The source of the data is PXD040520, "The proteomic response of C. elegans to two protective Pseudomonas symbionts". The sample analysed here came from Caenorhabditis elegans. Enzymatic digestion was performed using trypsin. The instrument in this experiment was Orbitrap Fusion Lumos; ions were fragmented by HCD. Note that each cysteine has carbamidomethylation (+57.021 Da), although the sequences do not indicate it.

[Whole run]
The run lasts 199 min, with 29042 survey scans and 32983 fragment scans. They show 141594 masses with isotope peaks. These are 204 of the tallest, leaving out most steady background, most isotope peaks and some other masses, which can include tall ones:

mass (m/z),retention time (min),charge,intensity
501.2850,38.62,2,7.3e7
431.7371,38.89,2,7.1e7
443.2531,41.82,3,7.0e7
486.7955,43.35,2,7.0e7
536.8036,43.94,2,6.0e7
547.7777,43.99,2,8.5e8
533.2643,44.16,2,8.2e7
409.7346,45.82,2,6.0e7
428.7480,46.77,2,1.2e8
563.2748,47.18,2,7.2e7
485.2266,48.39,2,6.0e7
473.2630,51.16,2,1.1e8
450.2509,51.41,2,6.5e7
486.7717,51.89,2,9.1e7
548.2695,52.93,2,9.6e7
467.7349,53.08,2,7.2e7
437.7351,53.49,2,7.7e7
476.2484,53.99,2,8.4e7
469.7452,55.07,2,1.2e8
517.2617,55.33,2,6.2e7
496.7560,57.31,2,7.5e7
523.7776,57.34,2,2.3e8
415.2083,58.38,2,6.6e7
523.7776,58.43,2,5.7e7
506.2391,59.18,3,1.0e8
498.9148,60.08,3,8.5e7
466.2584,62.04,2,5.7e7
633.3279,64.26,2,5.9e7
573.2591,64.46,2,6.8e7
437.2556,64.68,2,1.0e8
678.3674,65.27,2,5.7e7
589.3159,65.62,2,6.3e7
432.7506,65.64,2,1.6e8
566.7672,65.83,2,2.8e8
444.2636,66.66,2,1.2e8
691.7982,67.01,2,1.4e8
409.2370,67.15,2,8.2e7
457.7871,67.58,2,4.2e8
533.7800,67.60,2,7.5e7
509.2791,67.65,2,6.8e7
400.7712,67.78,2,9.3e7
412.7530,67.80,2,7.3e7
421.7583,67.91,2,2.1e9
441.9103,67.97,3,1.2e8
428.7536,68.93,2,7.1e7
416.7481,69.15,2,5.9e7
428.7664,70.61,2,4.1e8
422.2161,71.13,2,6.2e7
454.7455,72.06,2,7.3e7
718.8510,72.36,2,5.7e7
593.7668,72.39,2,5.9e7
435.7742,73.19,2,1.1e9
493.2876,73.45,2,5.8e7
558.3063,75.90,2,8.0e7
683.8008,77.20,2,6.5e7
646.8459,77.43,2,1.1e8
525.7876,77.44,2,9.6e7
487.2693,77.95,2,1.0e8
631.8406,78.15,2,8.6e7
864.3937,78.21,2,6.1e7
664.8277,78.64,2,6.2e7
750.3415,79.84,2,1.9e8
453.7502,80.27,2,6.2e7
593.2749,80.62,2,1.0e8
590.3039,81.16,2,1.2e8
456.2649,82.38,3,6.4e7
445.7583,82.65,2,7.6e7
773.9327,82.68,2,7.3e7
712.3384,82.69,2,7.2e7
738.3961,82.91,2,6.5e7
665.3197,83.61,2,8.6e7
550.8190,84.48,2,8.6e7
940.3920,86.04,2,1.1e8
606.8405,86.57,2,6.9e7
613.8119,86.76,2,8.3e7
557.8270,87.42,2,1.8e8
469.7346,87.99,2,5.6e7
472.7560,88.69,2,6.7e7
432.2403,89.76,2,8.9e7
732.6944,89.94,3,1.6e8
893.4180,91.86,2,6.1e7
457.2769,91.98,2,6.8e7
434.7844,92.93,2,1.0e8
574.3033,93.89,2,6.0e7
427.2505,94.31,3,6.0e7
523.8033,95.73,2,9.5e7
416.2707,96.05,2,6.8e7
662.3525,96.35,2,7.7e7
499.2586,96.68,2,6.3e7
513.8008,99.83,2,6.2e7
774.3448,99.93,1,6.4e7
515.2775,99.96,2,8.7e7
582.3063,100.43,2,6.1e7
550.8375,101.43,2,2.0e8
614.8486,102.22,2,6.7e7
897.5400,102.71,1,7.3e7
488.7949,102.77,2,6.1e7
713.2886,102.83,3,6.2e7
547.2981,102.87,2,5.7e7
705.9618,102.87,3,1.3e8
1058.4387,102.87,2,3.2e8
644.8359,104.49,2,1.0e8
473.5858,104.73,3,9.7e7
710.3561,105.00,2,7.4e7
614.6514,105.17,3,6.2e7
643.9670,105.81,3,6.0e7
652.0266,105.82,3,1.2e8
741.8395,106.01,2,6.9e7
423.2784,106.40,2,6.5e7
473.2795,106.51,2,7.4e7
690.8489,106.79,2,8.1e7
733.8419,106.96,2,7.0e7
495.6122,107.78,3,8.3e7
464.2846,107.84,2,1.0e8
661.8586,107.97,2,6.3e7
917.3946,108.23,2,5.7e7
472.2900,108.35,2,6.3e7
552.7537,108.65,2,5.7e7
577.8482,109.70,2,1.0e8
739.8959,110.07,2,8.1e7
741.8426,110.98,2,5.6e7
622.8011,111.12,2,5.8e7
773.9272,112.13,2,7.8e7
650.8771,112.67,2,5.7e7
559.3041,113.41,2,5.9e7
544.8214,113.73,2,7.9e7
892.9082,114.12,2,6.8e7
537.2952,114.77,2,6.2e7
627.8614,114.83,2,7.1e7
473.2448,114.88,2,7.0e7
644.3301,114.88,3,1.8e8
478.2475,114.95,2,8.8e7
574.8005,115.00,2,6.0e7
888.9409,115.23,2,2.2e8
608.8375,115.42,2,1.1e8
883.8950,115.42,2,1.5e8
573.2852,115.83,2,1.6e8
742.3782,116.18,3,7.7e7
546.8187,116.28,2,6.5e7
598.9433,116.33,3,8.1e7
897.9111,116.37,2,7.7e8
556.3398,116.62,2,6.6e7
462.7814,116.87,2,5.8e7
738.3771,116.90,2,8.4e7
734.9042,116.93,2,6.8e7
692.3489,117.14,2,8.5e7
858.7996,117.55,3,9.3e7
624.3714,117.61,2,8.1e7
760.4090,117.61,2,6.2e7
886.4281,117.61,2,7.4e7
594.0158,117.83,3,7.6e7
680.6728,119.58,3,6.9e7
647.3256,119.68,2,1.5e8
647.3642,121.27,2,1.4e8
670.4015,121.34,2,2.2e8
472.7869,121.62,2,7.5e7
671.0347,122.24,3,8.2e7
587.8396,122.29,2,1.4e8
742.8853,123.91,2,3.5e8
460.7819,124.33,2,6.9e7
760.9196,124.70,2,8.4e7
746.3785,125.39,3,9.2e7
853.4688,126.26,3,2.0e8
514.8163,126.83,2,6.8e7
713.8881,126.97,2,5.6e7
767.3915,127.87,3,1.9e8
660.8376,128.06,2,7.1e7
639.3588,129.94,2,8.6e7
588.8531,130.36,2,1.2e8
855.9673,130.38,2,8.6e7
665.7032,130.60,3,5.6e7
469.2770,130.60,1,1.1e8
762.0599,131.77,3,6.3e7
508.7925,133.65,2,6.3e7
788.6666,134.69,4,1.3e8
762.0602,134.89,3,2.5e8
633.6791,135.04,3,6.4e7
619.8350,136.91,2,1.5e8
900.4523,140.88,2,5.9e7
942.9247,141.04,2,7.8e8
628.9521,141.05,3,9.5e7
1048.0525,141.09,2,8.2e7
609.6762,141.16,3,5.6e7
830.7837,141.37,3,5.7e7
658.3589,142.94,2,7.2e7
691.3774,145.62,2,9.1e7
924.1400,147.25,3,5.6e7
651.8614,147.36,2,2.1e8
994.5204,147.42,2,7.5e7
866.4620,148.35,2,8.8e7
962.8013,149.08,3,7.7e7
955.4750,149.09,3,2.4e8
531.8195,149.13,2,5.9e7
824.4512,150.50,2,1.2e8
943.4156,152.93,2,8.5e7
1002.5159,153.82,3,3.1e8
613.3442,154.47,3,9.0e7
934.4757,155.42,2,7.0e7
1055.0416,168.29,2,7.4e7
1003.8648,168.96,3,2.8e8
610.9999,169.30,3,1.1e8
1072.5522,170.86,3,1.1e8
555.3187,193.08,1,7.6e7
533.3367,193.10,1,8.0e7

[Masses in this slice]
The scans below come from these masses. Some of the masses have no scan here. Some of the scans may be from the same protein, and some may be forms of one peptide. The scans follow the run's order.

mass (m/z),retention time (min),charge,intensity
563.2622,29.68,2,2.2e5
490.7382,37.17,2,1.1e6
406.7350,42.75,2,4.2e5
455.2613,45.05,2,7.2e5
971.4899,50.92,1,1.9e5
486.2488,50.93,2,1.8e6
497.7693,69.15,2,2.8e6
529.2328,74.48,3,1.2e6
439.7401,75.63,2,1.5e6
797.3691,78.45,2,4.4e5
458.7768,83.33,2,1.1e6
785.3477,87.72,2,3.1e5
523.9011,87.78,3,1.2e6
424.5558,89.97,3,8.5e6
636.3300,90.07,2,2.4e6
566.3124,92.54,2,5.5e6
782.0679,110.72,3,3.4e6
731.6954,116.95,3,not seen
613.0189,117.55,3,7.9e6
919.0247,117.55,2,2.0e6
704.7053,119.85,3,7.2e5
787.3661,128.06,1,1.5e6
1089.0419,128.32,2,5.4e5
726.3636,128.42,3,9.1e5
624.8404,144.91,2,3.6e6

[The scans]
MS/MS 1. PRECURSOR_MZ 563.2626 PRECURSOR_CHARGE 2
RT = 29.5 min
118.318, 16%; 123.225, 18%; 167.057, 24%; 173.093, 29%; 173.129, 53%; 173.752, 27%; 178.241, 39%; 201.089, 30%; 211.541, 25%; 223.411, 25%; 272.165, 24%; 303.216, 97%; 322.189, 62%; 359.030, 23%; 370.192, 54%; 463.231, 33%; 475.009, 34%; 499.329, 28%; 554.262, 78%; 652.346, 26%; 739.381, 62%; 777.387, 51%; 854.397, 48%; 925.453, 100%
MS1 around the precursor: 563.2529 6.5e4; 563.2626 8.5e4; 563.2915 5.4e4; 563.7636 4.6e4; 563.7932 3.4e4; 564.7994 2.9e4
Matches:
#1 EAADSFSDKR | very strong, 99%
Annotated peaks: 303.216 -> y2, 652.346 -> y5, 739.381 -> y6, 370.192 -> y6(2+), 854.397 -> y7, 925.453 -> y8, 463.231 -> y8(2+), 201.089 -> b2, 173.093 -> a2, 554.262 -> parent-H2O(2+)

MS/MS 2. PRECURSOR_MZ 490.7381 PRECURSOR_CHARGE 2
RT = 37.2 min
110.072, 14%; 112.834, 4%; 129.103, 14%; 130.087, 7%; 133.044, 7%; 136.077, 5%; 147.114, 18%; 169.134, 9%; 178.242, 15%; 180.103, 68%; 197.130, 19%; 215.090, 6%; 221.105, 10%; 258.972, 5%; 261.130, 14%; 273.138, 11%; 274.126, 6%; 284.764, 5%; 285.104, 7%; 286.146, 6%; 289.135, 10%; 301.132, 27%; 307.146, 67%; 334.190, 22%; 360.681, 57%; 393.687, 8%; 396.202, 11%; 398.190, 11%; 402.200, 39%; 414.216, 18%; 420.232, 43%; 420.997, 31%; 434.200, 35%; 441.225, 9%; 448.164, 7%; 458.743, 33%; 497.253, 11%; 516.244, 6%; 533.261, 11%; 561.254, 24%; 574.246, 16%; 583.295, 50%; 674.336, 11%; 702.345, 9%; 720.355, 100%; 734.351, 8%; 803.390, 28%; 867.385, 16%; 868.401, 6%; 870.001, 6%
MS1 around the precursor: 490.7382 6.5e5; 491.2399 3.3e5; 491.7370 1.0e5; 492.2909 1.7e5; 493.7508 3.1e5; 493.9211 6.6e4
Matches:
#1 IM(+15.99)HYICK | very strong, 99%
Annotated peaks: 147.114 -> y1, 307.146 -> y2, 420.232 -> y3, 583.295 -> y4, 720.355 -> y5, 360.681 -> y5(2+), 867.385 -> y6, 434.200 -> y6(2+), 261.130 -> b2, 398.190 -> b3, 561.254 -> b4, 674.336 -> b5, 129.103 -> y1-H2O, 130.087 -> y1-NH3, 289.135 -> y2-H2O, 803.390 -> y6-CH4SO, 402.200 -> y6-CH4SO(2+), 197.130 -> b2-CH4SO, 334.190 -> b3-CH4SO, 497.253 -> b4-CH4SO, 533.261 -> a4, 458.743 -> parent-CH4SO(2+), 273.138 -> int. HY-CO, 274.126 -> int. IC, 285.104 -> int. M(+15.99)H, 301.132 -> int. HY, 414.216 -> int. HYI, 574.246 -> int. HYIC, 110.072 -> immonium H, 133.044 -> immonium C(cam), 136.077 -> immonium Y

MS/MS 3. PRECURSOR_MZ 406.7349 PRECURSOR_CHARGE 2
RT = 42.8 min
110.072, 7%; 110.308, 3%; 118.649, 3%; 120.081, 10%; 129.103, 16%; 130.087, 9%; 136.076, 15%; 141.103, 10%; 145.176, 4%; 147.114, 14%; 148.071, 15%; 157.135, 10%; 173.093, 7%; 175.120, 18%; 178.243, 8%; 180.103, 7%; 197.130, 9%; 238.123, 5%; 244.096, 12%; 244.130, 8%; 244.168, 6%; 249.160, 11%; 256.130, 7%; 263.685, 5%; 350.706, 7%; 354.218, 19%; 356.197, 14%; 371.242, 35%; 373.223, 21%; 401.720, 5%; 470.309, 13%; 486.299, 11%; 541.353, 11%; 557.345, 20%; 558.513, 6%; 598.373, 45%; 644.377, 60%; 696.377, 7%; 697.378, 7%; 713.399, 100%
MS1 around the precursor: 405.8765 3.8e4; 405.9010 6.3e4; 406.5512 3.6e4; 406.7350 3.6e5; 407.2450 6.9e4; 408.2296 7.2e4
Matches:
#1 APSALPTR | strong, 85%
#2 something else | very weak, 15%
Annotated peaks: 175.120 -> y1, 373.223 -> y3, 557.345 -> y5, 644.377 -> y6, 256.130 -> b3, 356.197 -> y3-NH3, 238.123 -> b3-H2O, 141.103 -> a2

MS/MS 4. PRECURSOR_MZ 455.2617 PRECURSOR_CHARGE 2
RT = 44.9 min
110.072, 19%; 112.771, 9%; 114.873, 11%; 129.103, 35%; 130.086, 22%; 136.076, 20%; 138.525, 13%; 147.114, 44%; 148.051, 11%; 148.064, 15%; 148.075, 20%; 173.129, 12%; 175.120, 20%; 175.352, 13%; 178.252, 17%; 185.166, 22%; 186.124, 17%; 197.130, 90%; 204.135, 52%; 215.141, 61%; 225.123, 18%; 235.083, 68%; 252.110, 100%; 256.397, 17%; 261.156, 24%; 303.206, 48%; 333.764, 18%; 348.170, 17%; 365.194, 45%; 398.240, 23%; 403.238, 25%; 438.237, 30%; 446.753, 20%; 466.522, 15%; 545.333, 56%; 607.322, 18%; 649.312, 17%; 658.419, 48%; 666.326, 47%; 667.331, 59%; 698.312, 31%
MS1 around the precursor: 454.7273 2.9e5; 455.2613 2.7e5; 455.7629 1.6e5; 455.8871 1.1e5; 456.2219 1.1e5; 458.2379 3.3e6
Matches:
#1 NHIIEVGK | very strong, 99%
Annotated peaks: 147.114 -> y1, 204.135 -> y2, 303.206 -> y3, 545.333 -> y5, 658.419 -> y6, 398.240 -> y7(2+), 252.110 -> b2, 365.194 -> b3, 607.322 -> b5, 129.103 -> y1-H2O, 130.086 -> y1-NH3, 186.124 -> y2-H2O, 235.083 -> b2-NH3, 348.170 -> b3-NH3, 446.753 -> parent-NH3(2+), 110.072 -> immonium H

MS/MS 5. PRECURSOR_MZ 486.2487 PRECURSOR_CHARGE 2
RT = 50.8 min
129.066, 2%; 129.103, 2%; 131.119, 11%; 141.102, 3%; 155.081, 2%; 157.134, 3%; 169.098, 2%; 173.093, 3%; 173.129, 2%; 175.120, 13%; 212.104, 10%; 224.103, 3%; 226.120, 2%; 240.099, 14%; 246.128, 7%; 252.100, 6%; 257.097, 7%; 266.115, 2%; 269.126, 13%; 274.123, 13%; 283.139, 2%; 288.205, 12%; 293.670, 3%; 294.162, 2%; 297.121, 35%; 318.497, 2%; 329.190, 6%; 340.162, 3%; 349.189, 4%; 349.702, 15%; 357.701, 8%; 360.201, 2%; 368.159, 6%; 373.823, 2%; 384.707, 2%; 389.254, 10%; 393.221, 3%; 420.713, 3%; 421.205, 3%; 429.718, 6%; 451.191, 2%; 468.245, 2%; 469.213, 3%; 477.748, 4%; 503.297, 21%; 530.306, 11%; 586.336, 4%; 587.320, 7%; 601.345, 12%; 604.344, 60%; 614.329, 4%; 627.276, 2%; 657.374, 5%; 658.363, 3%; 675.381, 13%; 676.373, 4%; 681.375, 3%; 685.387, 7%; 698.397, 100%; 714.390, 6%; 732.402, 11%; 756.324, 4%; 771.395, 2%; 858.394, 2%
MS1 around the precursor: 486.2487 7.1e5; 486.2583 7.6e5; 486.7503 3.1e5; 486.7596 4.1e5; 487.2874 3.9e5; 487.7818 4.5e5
Matches:
#1 (-17.03)-QGAGATNTLR | very strong, 99%
Annotated peaks: 175.120 -> y1, 288.205 -> y2, 389.254 -> y3, 503.297 -> y4, 604.344 -> y5, 675.381 -> y6, 732.402 -> y7, 240.099 -> b3, 297.121 -> b4, 368.159 -> b5, 586.336 -> y5-H2O, 587.320 -> y5-NH3, 293.670 -> y5-H2O(2+), 294.162 -> y5-NH3(2+), 657.374 -> y6-H2O, 329.190 -> y6-H2O(2+), 714.390 -> y7-H2O, 357.701 -> y7-H2O(2+), 393.221 -> y8-H2O(2+), 451.191 -> b6-H2O, 212.104 -> a3, 269.126 -> a4, 340.162 -> a5, 129.066 -> int. GA, 155.081 -> int. AT-H2O, 173.093 -> int. AT
Likely interfering peptide: ICPAGLQGR (2+), giving 274.123 -> b2, 360.201 -> y3, 530.306 -> y5, 601.345 -> y6, 698.397 -> y7

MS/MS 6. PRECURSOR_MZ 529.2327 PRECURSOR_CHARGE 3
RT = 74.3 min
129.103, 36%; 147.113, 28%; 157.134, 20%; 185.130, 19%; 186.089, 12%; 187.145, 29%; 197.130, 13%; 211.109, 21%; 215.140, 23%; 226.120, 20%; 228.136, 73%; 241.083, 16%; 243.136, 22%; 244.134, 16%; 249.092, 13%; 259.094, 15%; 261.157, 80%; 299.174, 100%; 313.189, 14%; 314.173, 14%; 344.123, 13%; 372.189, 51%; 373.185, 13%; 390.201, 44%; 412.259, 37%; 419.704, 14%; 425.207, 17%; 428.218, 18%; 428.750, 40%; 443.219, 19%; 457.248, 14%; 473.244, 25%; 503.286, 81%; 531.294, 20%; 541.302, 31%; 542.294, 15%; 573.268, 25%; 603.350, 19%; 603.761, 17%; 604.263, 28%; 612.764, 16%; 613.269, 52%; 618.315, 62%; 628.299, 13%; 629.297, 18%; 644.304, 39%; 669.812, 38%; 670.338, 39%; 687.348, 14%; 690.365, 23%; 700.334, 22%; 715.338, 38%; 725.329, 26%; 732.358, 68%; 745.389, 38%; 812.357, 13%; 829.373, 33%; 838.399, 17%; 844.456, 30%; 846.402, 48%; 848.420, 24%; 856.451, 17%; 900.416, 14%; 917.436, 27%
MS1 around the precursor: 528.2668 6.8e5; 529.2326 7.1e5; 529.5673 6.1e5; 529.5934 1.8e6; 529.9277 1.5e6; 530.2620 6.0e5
Matches:
#1 M(+15.99)TIEEEHAGDYFK | strong, 90%
Annotated peaks: 147.113 -> y1, 457.248 -> y3, 629.297 -> y5, 700.334 -> y6, 612.764 -> y10(2+), 249.092 -> b2, 129.103 -> y1-H2O, 603.761 -> y10-H2O(2+)
Likely interfering peptide: VQALEEANNDLENK (3+), giving 228.136 -> b2, 261.157 -> y2, 299.174 -> b3, 390.201 -> y3, 412.259 -> b4, 503.286 -> y4, 541.302 -> b5, 618.315 -> y5, 732.358 -> y6, 846.402 -> y7, 917.436 -> y8

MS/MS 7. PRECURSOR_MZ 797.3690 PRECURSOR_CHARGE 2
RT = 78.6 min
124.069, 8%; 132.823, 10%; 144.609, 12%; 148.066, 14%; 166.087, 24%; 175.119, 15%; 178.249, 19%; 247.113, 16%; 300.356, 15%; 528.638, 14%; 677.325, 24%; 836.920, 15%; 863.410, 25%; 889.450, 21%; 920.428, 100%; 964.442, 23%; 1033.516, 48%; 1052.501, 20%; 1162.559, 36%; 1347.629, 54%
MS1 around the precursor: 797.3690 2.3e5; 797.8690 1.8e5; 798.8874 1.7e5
Matches:
#1 VM(+15.99)GQELGWSSAEQR | very strong, 99%
Annotated peaks: 175.119 -> y1, 677.325 -> y6, 863.410 -> y7, 920.428 -> y8, 1033.516 -> y9, 1162.559 -> y10, 1347.629 -> y12, 247.113 -> b2

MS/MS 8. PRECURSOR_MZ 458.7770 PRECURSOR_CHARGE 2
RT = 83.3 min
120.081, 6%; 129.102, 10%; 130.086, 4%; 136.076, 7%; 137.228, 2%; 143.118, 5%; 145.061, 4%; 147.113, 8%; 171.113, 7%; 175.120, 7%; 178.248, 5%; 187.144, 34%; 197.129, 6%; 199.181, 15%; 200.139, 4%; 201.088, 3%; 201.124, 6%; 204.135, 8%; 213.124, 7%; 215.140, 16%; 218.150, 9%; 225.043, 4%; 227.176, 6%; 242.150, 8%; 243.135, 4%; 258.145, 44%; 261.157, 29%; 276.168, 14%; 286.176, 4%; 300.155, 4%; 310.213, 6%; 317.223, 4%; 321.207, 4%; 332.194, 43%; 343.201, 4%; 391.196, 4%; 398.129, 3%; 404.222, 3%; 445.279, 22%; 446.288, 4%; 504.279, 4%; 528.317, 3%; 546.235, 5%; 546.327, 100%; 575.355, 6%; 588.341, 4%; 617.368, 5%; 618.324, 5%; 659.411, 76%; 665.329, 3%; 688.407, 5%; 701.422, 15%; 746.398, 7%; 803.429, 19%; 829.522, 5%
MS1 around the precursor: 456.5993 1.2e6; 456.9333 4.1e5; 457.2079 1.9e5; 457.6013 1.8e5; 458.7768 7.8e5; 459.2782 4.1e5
Matches:
#1 SGLITIAGGK | very strong, 99%
Annotated peaks: 147.113 -> y1, 204.135 -> y2, 261.157 -> y3, 332.194 -> y4, 445.279 -> y5, 546.327 -> y6, 659.411 -> y7, 829.522 -> y9, 145.061 -> b2, 258.145 -> b3, 129.102 -> y1-H2O, 130.086 -> y1-NH3, 528.317 -> y6-H2O, 321.207 -> y7-H2O(2+), 143.118 -> int. GL-CO, 171.113 -> int. GL, 187.144 -> int. IT-CO, 197.129 -> int. IT-H2O, 199.181 -> int. LI-CO, 215.140 -> int. IT, 227.176 -> int. LI, 242.150 -> int. IAG, 286.176 -> int. TIA, 343.201 -> int. TIAG

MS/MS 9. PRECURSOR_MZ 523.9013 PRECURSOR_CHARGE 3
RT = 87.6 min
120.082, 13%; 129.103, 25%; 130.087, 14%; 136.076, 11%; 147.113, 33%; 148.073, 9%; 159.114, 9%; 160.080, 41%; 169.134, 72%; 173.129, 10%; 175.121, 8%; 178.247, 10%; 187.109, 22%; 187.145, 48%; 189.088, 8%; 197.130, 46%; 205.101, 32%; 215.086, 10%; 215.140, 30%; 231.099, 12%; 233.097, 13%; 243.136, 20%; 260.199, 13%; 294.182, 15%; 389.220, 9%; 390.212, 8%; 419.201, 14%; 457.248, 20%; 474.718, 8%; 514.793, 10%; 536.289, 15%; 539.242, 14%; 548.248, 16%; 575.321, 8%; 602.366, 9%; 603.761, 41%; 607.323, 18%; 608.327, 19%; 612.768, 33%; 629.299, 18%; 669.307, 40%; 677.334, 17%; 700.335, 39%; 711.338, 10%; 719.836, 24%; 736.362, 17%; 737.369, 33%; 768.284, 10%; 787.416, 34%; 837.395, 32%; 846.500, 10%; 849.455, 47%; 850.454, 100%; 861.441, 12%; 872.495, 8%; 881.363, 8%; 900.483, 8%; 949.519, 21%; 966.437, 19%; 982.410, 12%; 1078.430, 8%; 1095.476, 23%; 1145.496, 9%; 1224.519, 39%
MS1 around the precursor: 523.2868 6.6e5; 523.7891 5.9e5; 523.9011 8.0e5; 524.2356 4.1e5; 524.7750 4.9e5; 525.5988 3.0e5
Against scan 6, the neutral mass is about 15.99 Da lighter. Shared peaks include scan 6's y1, y3, y5, y6 and y10(2+). Shifted by that mass: that scan's b2 to 233.097.
Matches:
#1 MTIEEEHAGDYFK | very strong, 99%
Annotated peaks: 147.113 -> y1, 294.182 -> y2, 457.248 -> y3, 629.299 -> y5, 700.335 -> y6, 837.395 -> y7, 419.201 -> y7(2+), 966.437 -> y8, 1095.476 -> y9, 548.248 -> y9(2+), 1224.519 -> y10, 612.768 -> y10(2+), 669.307 -> y11(2+), 719.836 -> y12(2+), 233.097 -> b2, 129.103 -> y1-H2O, 130.087 -> y1-NH3, 474.718 -> y8-H2O(2+), 539.242 -> y9-H2O(2+), 603.761 -> y10-H2O(2+), 215.086 -> b2-H2O, 205.101 -> a2, 120.082 -> immonium F, 136.076 -> immonium Y

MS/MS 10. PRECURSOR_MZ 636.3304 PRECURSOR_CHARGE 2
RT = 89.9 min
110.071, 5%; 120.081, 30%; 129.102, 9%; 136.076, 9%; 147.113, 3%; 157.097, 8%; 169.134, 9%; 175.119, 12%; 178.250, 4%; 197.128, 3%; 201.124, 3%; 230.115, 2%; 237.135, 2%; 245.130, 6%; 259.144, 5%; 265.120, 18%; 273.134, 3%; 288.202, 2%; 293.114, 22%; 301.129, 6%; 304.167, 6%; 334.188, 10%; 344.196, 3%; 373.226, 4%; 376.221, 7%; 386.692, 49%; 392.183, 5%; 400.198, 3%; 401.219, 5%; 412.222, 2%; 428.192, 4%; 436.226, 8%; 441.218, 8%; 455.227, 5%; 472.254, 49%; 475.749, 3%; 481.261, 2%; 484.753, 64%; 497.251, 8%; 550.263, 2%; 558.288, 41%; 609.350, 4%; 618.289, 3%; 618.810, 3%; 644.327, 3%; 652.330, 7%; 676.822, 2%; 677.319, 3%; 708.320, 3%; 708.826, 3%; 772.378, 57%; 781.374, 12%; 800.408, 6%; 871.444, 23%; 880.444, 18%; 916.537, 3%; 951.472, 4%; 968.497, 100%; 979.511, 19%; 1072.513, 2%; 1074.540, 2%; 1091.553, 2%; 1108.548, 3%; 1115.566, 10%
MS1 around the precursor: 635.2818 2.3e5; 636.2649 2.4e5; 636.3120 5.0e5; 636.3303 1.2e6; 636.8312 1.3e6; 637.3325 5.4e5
Matches:
#1 GVFPVHYPAER | very strong, 99%
Annotated peaks: 175.119 -> y1, 472.254 -> y4, 772.378 -> y6, 386.692 -> y6(2+), 871.444 -> y7, 436.226 -> y7(2+), 1115.566 -> y9, 558.288 -> y9(2+), 157.097 -> b2, 304.167 -> b3, 401.219 -> b4, 800.408 -> b7, 968.497 -> b9, 484.753 -> b9(2+), 455.227 -> y4-NH3, 618.289 -> y5-NH3, 951.472 -> y8-NH3, 475.749 -> b9-H2O(2+), 129.102 -> a2, 373.226 -> a4, 169.134 -> int. PV-CO, 197.128 -> int. PV, 237.135 -> int. VH, 245.130 -> int. FP, 273.134 -> int. HY-CO, 301.129 -> int. HY, 334.188 -> int. PVH, 344.196 -> int. VFP, 400.198 -> int. VHY, 481.261 -> int. FPVH, 497.251 -> int. PVHY, 110.071 -> immonium H, 120.081 -> immonium F, 136.076 -> immonium Y

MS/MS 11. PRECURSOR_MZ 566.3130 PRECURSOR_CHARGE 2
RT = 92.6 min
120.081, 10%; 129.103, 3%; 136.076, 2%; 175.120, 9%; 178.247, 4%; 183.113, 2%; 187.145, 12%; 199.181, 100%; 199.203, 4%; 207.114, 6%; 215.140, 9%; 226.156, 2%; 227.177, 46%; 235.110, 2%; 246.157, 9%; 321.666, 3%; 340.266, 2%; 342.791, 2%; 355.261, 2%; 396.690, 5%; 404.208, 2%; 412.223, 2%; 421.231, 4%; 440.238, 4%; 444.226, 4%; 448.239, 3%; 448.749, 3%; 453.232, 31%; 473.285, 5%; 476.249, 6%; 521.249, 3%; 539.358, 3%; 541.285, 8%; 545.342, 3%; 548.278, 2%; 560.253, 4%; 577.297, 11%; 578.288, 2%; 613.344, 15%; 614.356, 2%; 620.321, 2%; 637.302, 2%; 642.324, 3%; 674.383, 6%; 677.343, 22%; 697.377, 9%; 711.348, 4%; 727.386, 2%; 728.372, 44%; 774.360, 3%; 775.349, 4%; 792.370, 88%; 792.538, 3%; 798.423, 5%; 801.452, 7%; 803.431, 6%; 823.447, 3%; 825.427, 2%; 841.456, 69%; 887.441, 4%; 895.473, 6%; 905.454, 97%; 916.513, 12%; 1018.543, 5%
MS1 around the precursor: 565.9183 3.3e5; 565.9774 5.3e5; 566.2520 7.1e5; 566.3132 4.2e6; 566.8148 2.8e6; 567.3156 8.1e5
Matches:
#1 LILN(+0.98)GM(+15.99)NIAR | very strong, 99%
Annotated peaks: 175.120 -> y1, 246.157 -> y2, 473.285 -> y4, 620.321 -> y5, 677.343 -> y6, 792.370 -> y7, 396.690 -> y7(2+), 905.454 -> y8, 453.232 -> y8(2+), 1018.543 -> y9, 227.177 -> b2, 613.344 -> y6-CH4SO, 728.372 -> y7-CH4SO, 775.349 -> y7-NH3, 841.456 -> y8-CH4SO, 421.231 -> y8-CH4SO(2+), 642.324 -> b6-NH3, 199.181 -> a2

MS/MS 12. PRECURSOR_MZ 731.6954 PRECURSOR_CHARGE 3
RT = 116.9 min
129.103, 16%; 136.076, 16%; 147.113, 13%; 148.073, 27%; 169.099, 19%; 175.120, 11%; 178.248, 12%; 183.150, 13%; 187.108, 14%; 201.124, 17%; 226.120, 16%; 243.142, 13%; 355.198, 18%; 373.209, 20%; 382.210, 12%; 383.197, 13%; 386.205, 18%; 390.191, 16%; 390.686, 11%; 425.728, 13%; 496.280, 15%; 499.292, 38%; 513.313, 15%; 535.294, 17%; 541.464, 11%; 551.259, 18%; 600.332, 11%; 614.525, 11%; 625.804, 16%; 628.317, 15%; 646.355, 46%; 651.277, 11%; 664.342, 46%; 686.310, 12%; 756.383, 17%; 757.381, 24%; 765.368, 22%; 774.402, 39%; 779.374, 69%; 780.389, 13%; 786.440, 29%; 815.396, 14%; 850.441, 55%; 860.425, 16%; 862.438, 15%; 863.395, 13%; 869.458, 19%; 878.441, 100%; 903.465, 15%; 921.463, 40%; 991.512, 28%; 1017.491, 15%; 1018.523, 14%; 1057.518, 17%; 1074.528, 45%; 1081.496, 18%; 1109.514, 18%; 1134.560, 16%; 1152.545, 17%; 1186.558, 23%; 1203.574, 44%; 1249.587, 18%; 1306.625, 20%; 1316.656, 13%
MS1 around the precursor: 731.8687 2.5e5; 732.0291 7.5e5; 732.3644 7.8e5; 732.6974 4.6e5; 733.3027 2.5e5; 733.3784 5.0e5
Matches:
#1 QTGIICTIGPACASVEM(+15.99)LQK | very strong, 99%
Annotated peaks: 147.113 -> y1, 535.294 -> y4, 664.342 -> y5, 382.210 -> y6(2+), 850.441 -> y7, 425.728 -> y7(2+), 921.463 -> y8, 1081.496 -> y9, 1152.545 -> y10, 1249.587 -> y11, 1306.625 -> y12, 513.313 -> b5, 774.402 -> b7, 129.103 -> y1-H2O, 373.209 -> y6-H2O(2+), 786.440 -> y7-CH4SO, 903.465 -> y8-H2O, 383.197 -> b4-NH3, 496.280 -> b5-NH3, 756.383 -> b7-H2O, 869.458 -> b8-H2O, 226.120 -> int. GPA

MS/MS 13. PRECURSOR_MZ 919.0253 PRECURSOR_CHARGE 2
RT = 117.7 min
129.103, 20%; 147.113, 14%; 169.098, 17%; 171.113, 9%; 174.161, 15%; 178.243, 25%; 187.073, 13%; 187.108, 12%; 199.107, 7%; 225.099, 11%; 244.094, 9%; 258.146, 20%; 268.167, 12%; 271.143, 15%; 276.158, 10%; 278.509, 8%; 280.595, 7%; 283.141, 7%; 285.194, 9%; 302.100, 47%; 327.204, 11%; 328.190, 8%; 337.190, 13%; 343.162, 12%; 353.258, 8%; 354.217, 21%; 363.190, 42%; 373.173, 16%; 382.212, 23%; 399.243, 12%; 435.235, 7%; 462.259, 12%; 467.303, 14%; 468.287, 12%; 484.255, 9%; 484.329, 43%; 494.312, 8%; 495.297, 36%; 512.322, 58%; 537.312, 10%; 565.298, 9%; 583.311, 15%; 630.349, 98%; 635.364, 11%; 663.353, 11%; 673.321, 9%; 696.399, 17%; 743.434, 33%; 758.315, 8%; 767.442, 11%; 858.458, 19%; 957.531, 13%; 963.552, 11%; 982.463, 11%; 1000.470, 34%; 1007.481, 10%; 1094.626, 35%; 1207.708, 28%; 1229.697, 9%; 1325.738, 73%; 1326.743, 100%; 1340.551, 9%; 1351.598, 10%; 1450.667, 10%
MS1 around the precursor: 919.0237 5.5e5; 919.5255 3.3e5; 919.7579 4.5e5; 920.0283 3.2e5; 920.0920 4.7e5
Matches:
#1 KGVNLPGTIVDLPAVSEK | very strong, 99%
Annotated peaks: 147.113 -> y1, 276.158 -> y2, 363.190 -> y3, 462.259 -> y4, 630.349 -> y6, 743.434 -> y7, 858.458 -> y8, 957.531 -> y9, 1325.738 -> y13, 285.194 -> b3, 512.322 -> b5, 767.442 -> b8, 1094.626 -> b11, 1207.708 -> b12, 129.103 -> y1-H2O, 258.146 -> y2-H2O, 169.098 -> b2-NH3, 268.167 -> b3-NH3, 382.212 -> b4-NH3, 494.312 -> b5-H2O, 495.297 -> b5-NH3, 484.329 -> a5, 171.113 -> int. AV, 187.108 -> int. VS, 271.143 -> int. GVN, 327.204 -> int. VNL, 328.190 -> int. IVD, 468.287 -> int. PGTIV, 583.311 -> int. PGTIVD, 1326.743 -> y13 M+1

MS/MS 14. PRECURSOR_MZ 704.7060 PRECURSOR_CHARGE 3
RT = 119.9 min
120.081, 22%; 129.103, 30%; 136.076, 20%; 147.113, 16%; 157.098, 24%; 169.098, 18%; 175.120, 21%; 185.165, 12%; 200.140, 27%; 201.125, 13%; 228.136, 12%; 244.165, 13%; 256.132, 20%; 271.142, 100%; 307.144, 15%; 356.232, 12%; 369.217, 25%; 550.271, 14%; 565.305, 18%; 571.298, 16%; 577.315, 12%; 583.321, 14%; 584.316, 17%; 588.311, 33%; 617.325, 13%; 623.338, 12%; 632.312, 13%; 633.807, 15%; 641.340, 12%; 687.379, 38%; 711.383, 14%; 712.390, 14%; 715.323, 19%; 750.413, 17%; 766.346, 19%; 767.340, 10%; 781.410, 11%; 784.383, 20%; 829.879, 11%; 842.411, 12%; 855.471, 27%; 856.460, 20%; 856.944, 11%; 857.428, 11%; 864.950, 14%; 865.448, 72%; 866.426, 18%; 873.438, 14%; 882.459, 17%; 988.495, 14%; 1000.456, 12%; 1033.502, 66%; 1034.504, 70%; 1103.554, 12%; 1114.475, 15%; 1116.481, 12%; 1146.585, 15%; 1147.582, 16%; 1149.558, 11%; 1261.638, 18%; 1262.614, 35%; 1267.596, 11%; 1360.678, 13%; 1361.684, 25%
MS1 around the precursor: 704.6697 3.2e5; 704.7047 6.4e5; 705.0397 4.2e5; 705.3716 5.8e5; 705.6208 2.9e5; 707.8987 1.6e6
Matches:
#1 GVNLPGTIVDLPAVSEKDCK | very strong, 99%
Annotated peaks: 147.113 -> y1, 307.144 -> y2, 550.271 -> y4, 766.346 -> y6, 1033.502 -> y9, 1146.585 -> y10, 1360.678 -> y12, 864.950 -> y16(2+), 157.098 -> b2, 271.142 -> b3, 129.103 -> a2, 256.132 -> int. PGT, 369.217 -> int. LPGT, 1034.504 -> y9 M+1, 1147.582 -> y10 M+1

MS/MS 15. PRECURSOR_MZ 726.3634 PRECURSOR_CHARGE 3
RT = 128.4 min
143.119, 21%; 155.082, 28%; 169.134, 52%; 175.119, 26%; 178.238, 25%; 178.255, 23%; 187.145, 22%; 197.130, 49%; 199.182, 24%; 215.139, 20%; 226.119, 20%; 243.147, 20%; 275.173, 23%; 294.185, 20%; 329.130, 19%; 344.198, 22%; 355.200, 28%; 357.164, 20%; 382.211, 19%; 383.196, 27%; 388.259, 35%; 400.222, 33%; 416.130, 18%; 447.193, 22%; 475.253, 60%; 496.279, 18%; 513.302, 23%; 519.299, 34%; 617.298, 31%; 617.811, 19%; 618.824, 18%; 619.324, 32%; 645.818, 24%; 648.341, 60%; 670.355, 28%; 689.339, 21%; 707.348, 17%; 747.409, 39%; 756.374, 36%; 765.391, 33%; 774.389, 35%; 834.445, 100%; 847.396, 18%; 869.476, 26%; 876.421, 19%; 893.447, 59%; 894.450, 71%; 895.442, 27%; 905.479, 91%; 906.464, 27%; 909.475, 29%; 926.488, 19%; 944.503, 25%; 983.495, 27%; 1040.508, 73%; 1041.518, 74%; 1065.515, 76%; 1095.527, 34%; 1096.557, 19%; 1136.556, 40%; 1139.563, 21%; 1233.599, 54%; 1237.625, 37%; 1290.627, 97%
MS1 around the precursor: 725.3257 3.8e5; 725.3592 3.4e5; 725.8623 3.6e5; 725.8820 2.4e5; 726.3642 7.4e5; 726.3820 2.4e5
Compared with scan 12, the neutral mass is about 16.00 Da lighter. The peaks in common include that scan's b5 and b7. Moved by the same mass: scan 12's y4 to 519.299, y5 to 648.341, y7 to 834.445, y8 to 905.479, y9 to 1065.515.
Matches:
#1 QTGIICTIGPACASVEMLQK | very strong, 99%
Annotated peaks: 275.173 -> y2, 388.259 -> y3, 519.299 -> y4, 648.341 -> y5, 747.409 -> y6, 834.445 -> y7, 905.479 -> y8, 1065.515 -> y9, 1136.556 -> y10, 1233.599 -> y11, 617.298 -> y11(2+), 1290.627 -> y12, 645.818 -> y12(2+), 400.222 -> b4, 513.302 -> b5, 774.389 -> b7, 944.503 -> b9, 382.211 -> b4-H2O, 383.196 -> b4-NH3, 496.279 -> b5-NH3, 756.374 -> b7-H2O, 869.476 -> b8-H2O, 926.488 -> b9-H2O, 155.082 -> int. GP, 187.145 -> int. TI-CO, 197.130 -> int. TI-H2O, 215.139 -> int. TI, 226.119 -> int. GPA, 329.130 -> int. PAC, 447.193 -> int. SVEM

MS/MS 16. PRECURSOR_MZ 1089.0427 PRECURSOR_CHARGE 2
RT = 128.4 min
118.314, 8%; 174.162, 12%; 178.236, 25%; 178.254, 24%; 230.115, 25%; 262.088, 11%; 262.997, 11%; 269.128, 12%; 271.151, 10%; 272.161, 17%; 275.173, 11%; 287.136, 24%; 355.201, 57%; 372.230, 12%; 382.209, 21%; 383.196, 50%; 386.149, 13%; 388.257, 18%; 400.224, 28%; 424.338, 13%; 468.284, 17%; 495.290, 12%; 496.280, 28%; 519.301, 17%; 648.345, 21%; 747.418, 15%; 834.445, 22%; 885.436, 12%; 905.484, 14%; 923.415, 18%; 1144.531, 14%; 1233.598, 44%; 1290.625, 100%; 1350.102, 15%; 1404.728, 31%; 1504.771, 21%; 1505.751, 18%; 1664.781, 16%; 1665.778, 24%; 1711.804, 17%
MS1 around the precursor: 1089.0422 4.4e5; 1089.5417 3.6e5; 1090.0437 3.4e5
Same neutral mass as scan 15, at another charge and at about the same time. Shared peaks include that scan's y3, y4, y5, y6, y7, y8, y11 and y12.
Matches:
#1 QTGIICTIGPACASVEMLQK | very strong, 99%
Annotated peaks: 275.173 -> y2, 388.257 -> y3, 519.301 -> y4, 648.345 -> y5, 747.418 -> y6, 834.445 -> y7, 905.484 -> y8, 1233.598 -> y11, 1290.625 -> y12, 1504.771 -> y14, 1664.781 -> y15, 230.115 -> b2, 287.136 -> b3, 400.224 -> b4, 269.128 -> b3-H2O, 382.209 -> b4-H2O, 383.196 -> b4-NH3, 495.290 -> b5-H2O, 496.280 -> b5-NH3, 372.230 -> a4, 262.088 -> int. CT, 272.161 -> int. TGI, 386.149 -> int. GPAC, 1665.778 -> y15 M+1

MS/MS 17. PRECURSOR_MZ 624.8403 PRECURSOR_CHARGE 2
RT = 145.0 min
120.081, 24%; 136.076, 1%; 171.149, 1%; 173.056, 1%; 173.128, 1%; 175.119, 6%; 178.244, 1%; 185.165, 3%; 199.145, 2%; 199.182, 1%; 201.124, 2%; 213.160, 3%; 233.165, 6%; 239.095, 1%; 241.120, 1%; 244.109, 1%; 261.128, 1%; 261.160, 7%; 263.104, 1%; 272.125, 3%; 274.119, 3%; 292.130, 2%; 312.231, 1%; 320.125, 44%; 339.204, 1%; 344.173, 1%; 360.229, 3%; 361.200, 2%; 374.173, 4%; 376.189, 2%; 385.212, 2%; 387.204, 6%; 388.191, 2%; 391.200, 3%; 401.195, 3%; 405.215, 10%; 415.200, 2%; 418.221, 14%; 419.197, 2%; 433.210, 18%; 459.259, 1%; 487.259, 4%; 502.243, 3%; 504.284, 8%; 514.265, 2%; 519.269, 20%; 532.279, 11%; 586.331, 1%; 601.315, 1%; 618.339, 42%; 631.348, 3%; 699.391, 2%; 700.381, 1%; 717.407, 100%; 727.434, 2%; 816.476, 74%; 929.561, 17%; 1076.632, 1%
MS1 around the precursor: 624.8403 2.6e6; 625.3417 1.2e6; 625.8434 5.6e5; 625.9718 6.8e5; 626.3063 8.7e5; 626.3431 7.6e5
Matches:
#1 GDFLVVVTGWR | very strong, 99%
Annotated peaks: 175.119 -> y1, 361.200 -> y2, 418.221 -> y3, 519.269 -> y4, 618.339 -> y5, 717.407 -> y6, 816.476 -> y7, 929.561 -> y8, 1076.632 -> y9, 173.056 -> b2, 320.125 -> b3, 433.210 -> b4, 532.279 -> b5, 631.348 -> b6, 344.173 -> y2-NH3, 401.195 -> y3-NH3, 502.243 -> y4-NH3, 601.315 -> y5-NH3, 699.391 -> y6-H2O, 700.381 -> y6-NH3, 415.200 -> b4-H2O, 514.265 -> b5-H2O, 292.130 -> a3, 405.215 -> a4, 504.284 -> a5, 171.149 -> int. VV-CO, 173.128 -> int. VT-CO, 185.165 -> int. LV-CO, 199.145 -> int. VV, 201.124 -> int. VT, 213.160 -> int. LV, 233.165 -> int. FL-CO, 244.109 -> int. GW, 261.160 -> int. FL, 263.104 -> int. DF, 312.231 -> int. LVV, 360.229 -> int. FLV, 376.189 -> int. DFL, 120.081 -> immonium F

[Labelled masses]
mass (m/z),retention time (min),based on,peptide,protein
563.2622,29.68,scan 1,EAADSFSDKR,pyk-1
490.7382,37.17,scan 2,IM(+15.99)HYICK,pyk-1
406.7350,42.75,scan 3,APSALPTR,gpdh-3
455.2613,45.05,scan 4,NHIIEVGK,gpdh-3
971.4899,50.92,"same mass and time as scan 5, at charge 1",(-17.03)-QGAGATNTLR,pyk-1
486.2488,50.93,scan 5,(-17.03)-QGAGATNTLR,pyk-1
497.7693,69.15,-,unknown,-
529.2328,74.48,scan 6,M(+15.99)TIEEEHAGDYFK,pyk-1
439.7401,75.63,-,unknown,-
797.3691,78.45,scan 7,VM(+15.99)GQELGWSSAEQR,gpdh-3
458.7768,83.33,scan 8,SGLITIAGGK,gpdh-3
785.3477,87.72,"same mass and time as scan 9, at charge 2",MTIEEEHAGDYFK,pyk-1
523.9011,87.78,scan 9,MTIEEEHAGDYFK,pyk-1
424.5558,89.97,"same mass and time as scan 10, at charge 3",GVFPVHYPAER,pyk-1
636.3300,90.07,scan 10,GVFPVHYPAER,pyk-1
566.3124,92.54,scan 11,LILN(+0.98)GM(+15.99)NIAR,pyk-1
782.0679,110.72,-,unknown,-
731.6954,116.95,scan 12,QTGIICTIGPACASVEM(+15.99)LQK,pyk-1
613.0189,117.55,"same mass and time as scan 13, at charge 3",KGVNLPGTIVDLPAVSEK,pyk-1
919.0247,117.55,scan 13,KGVNLPGTIVDLPAVSEK,pyk-1
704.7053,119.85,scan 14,GVNLPGTIVDLPAVSEKDCK,pyk-1
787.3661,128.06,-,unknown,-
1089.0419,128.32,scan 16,QTGIICTIGPACASVEMLQK,pyk-1
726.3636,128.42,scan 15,QTGIICTIGPACASVEMLQK,pyk-1
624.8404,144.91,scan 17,GDFLVVVTGWR,pyk-1

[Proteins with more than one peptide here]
- Scans 1, 2, 5, 6, 9, 10, 11, 12, 13, 14, 15, 16 and 17: 10 peptides of Pyruvate kinase (pyk-1, O17836). These scans cover residues 36-48, 79-108, 128-137, 238-258, 408-414, 499-509 and 537-557 of its 562 residues.
- Scans 3, 4, 7 and 8: 4 peptides of Probable glycerol-3-phosphate dehydrogenase, mitochondrial (gpdh-3, P90795). These scans cover residues 55-62, 420-437 and 578-591 of its 722 residues.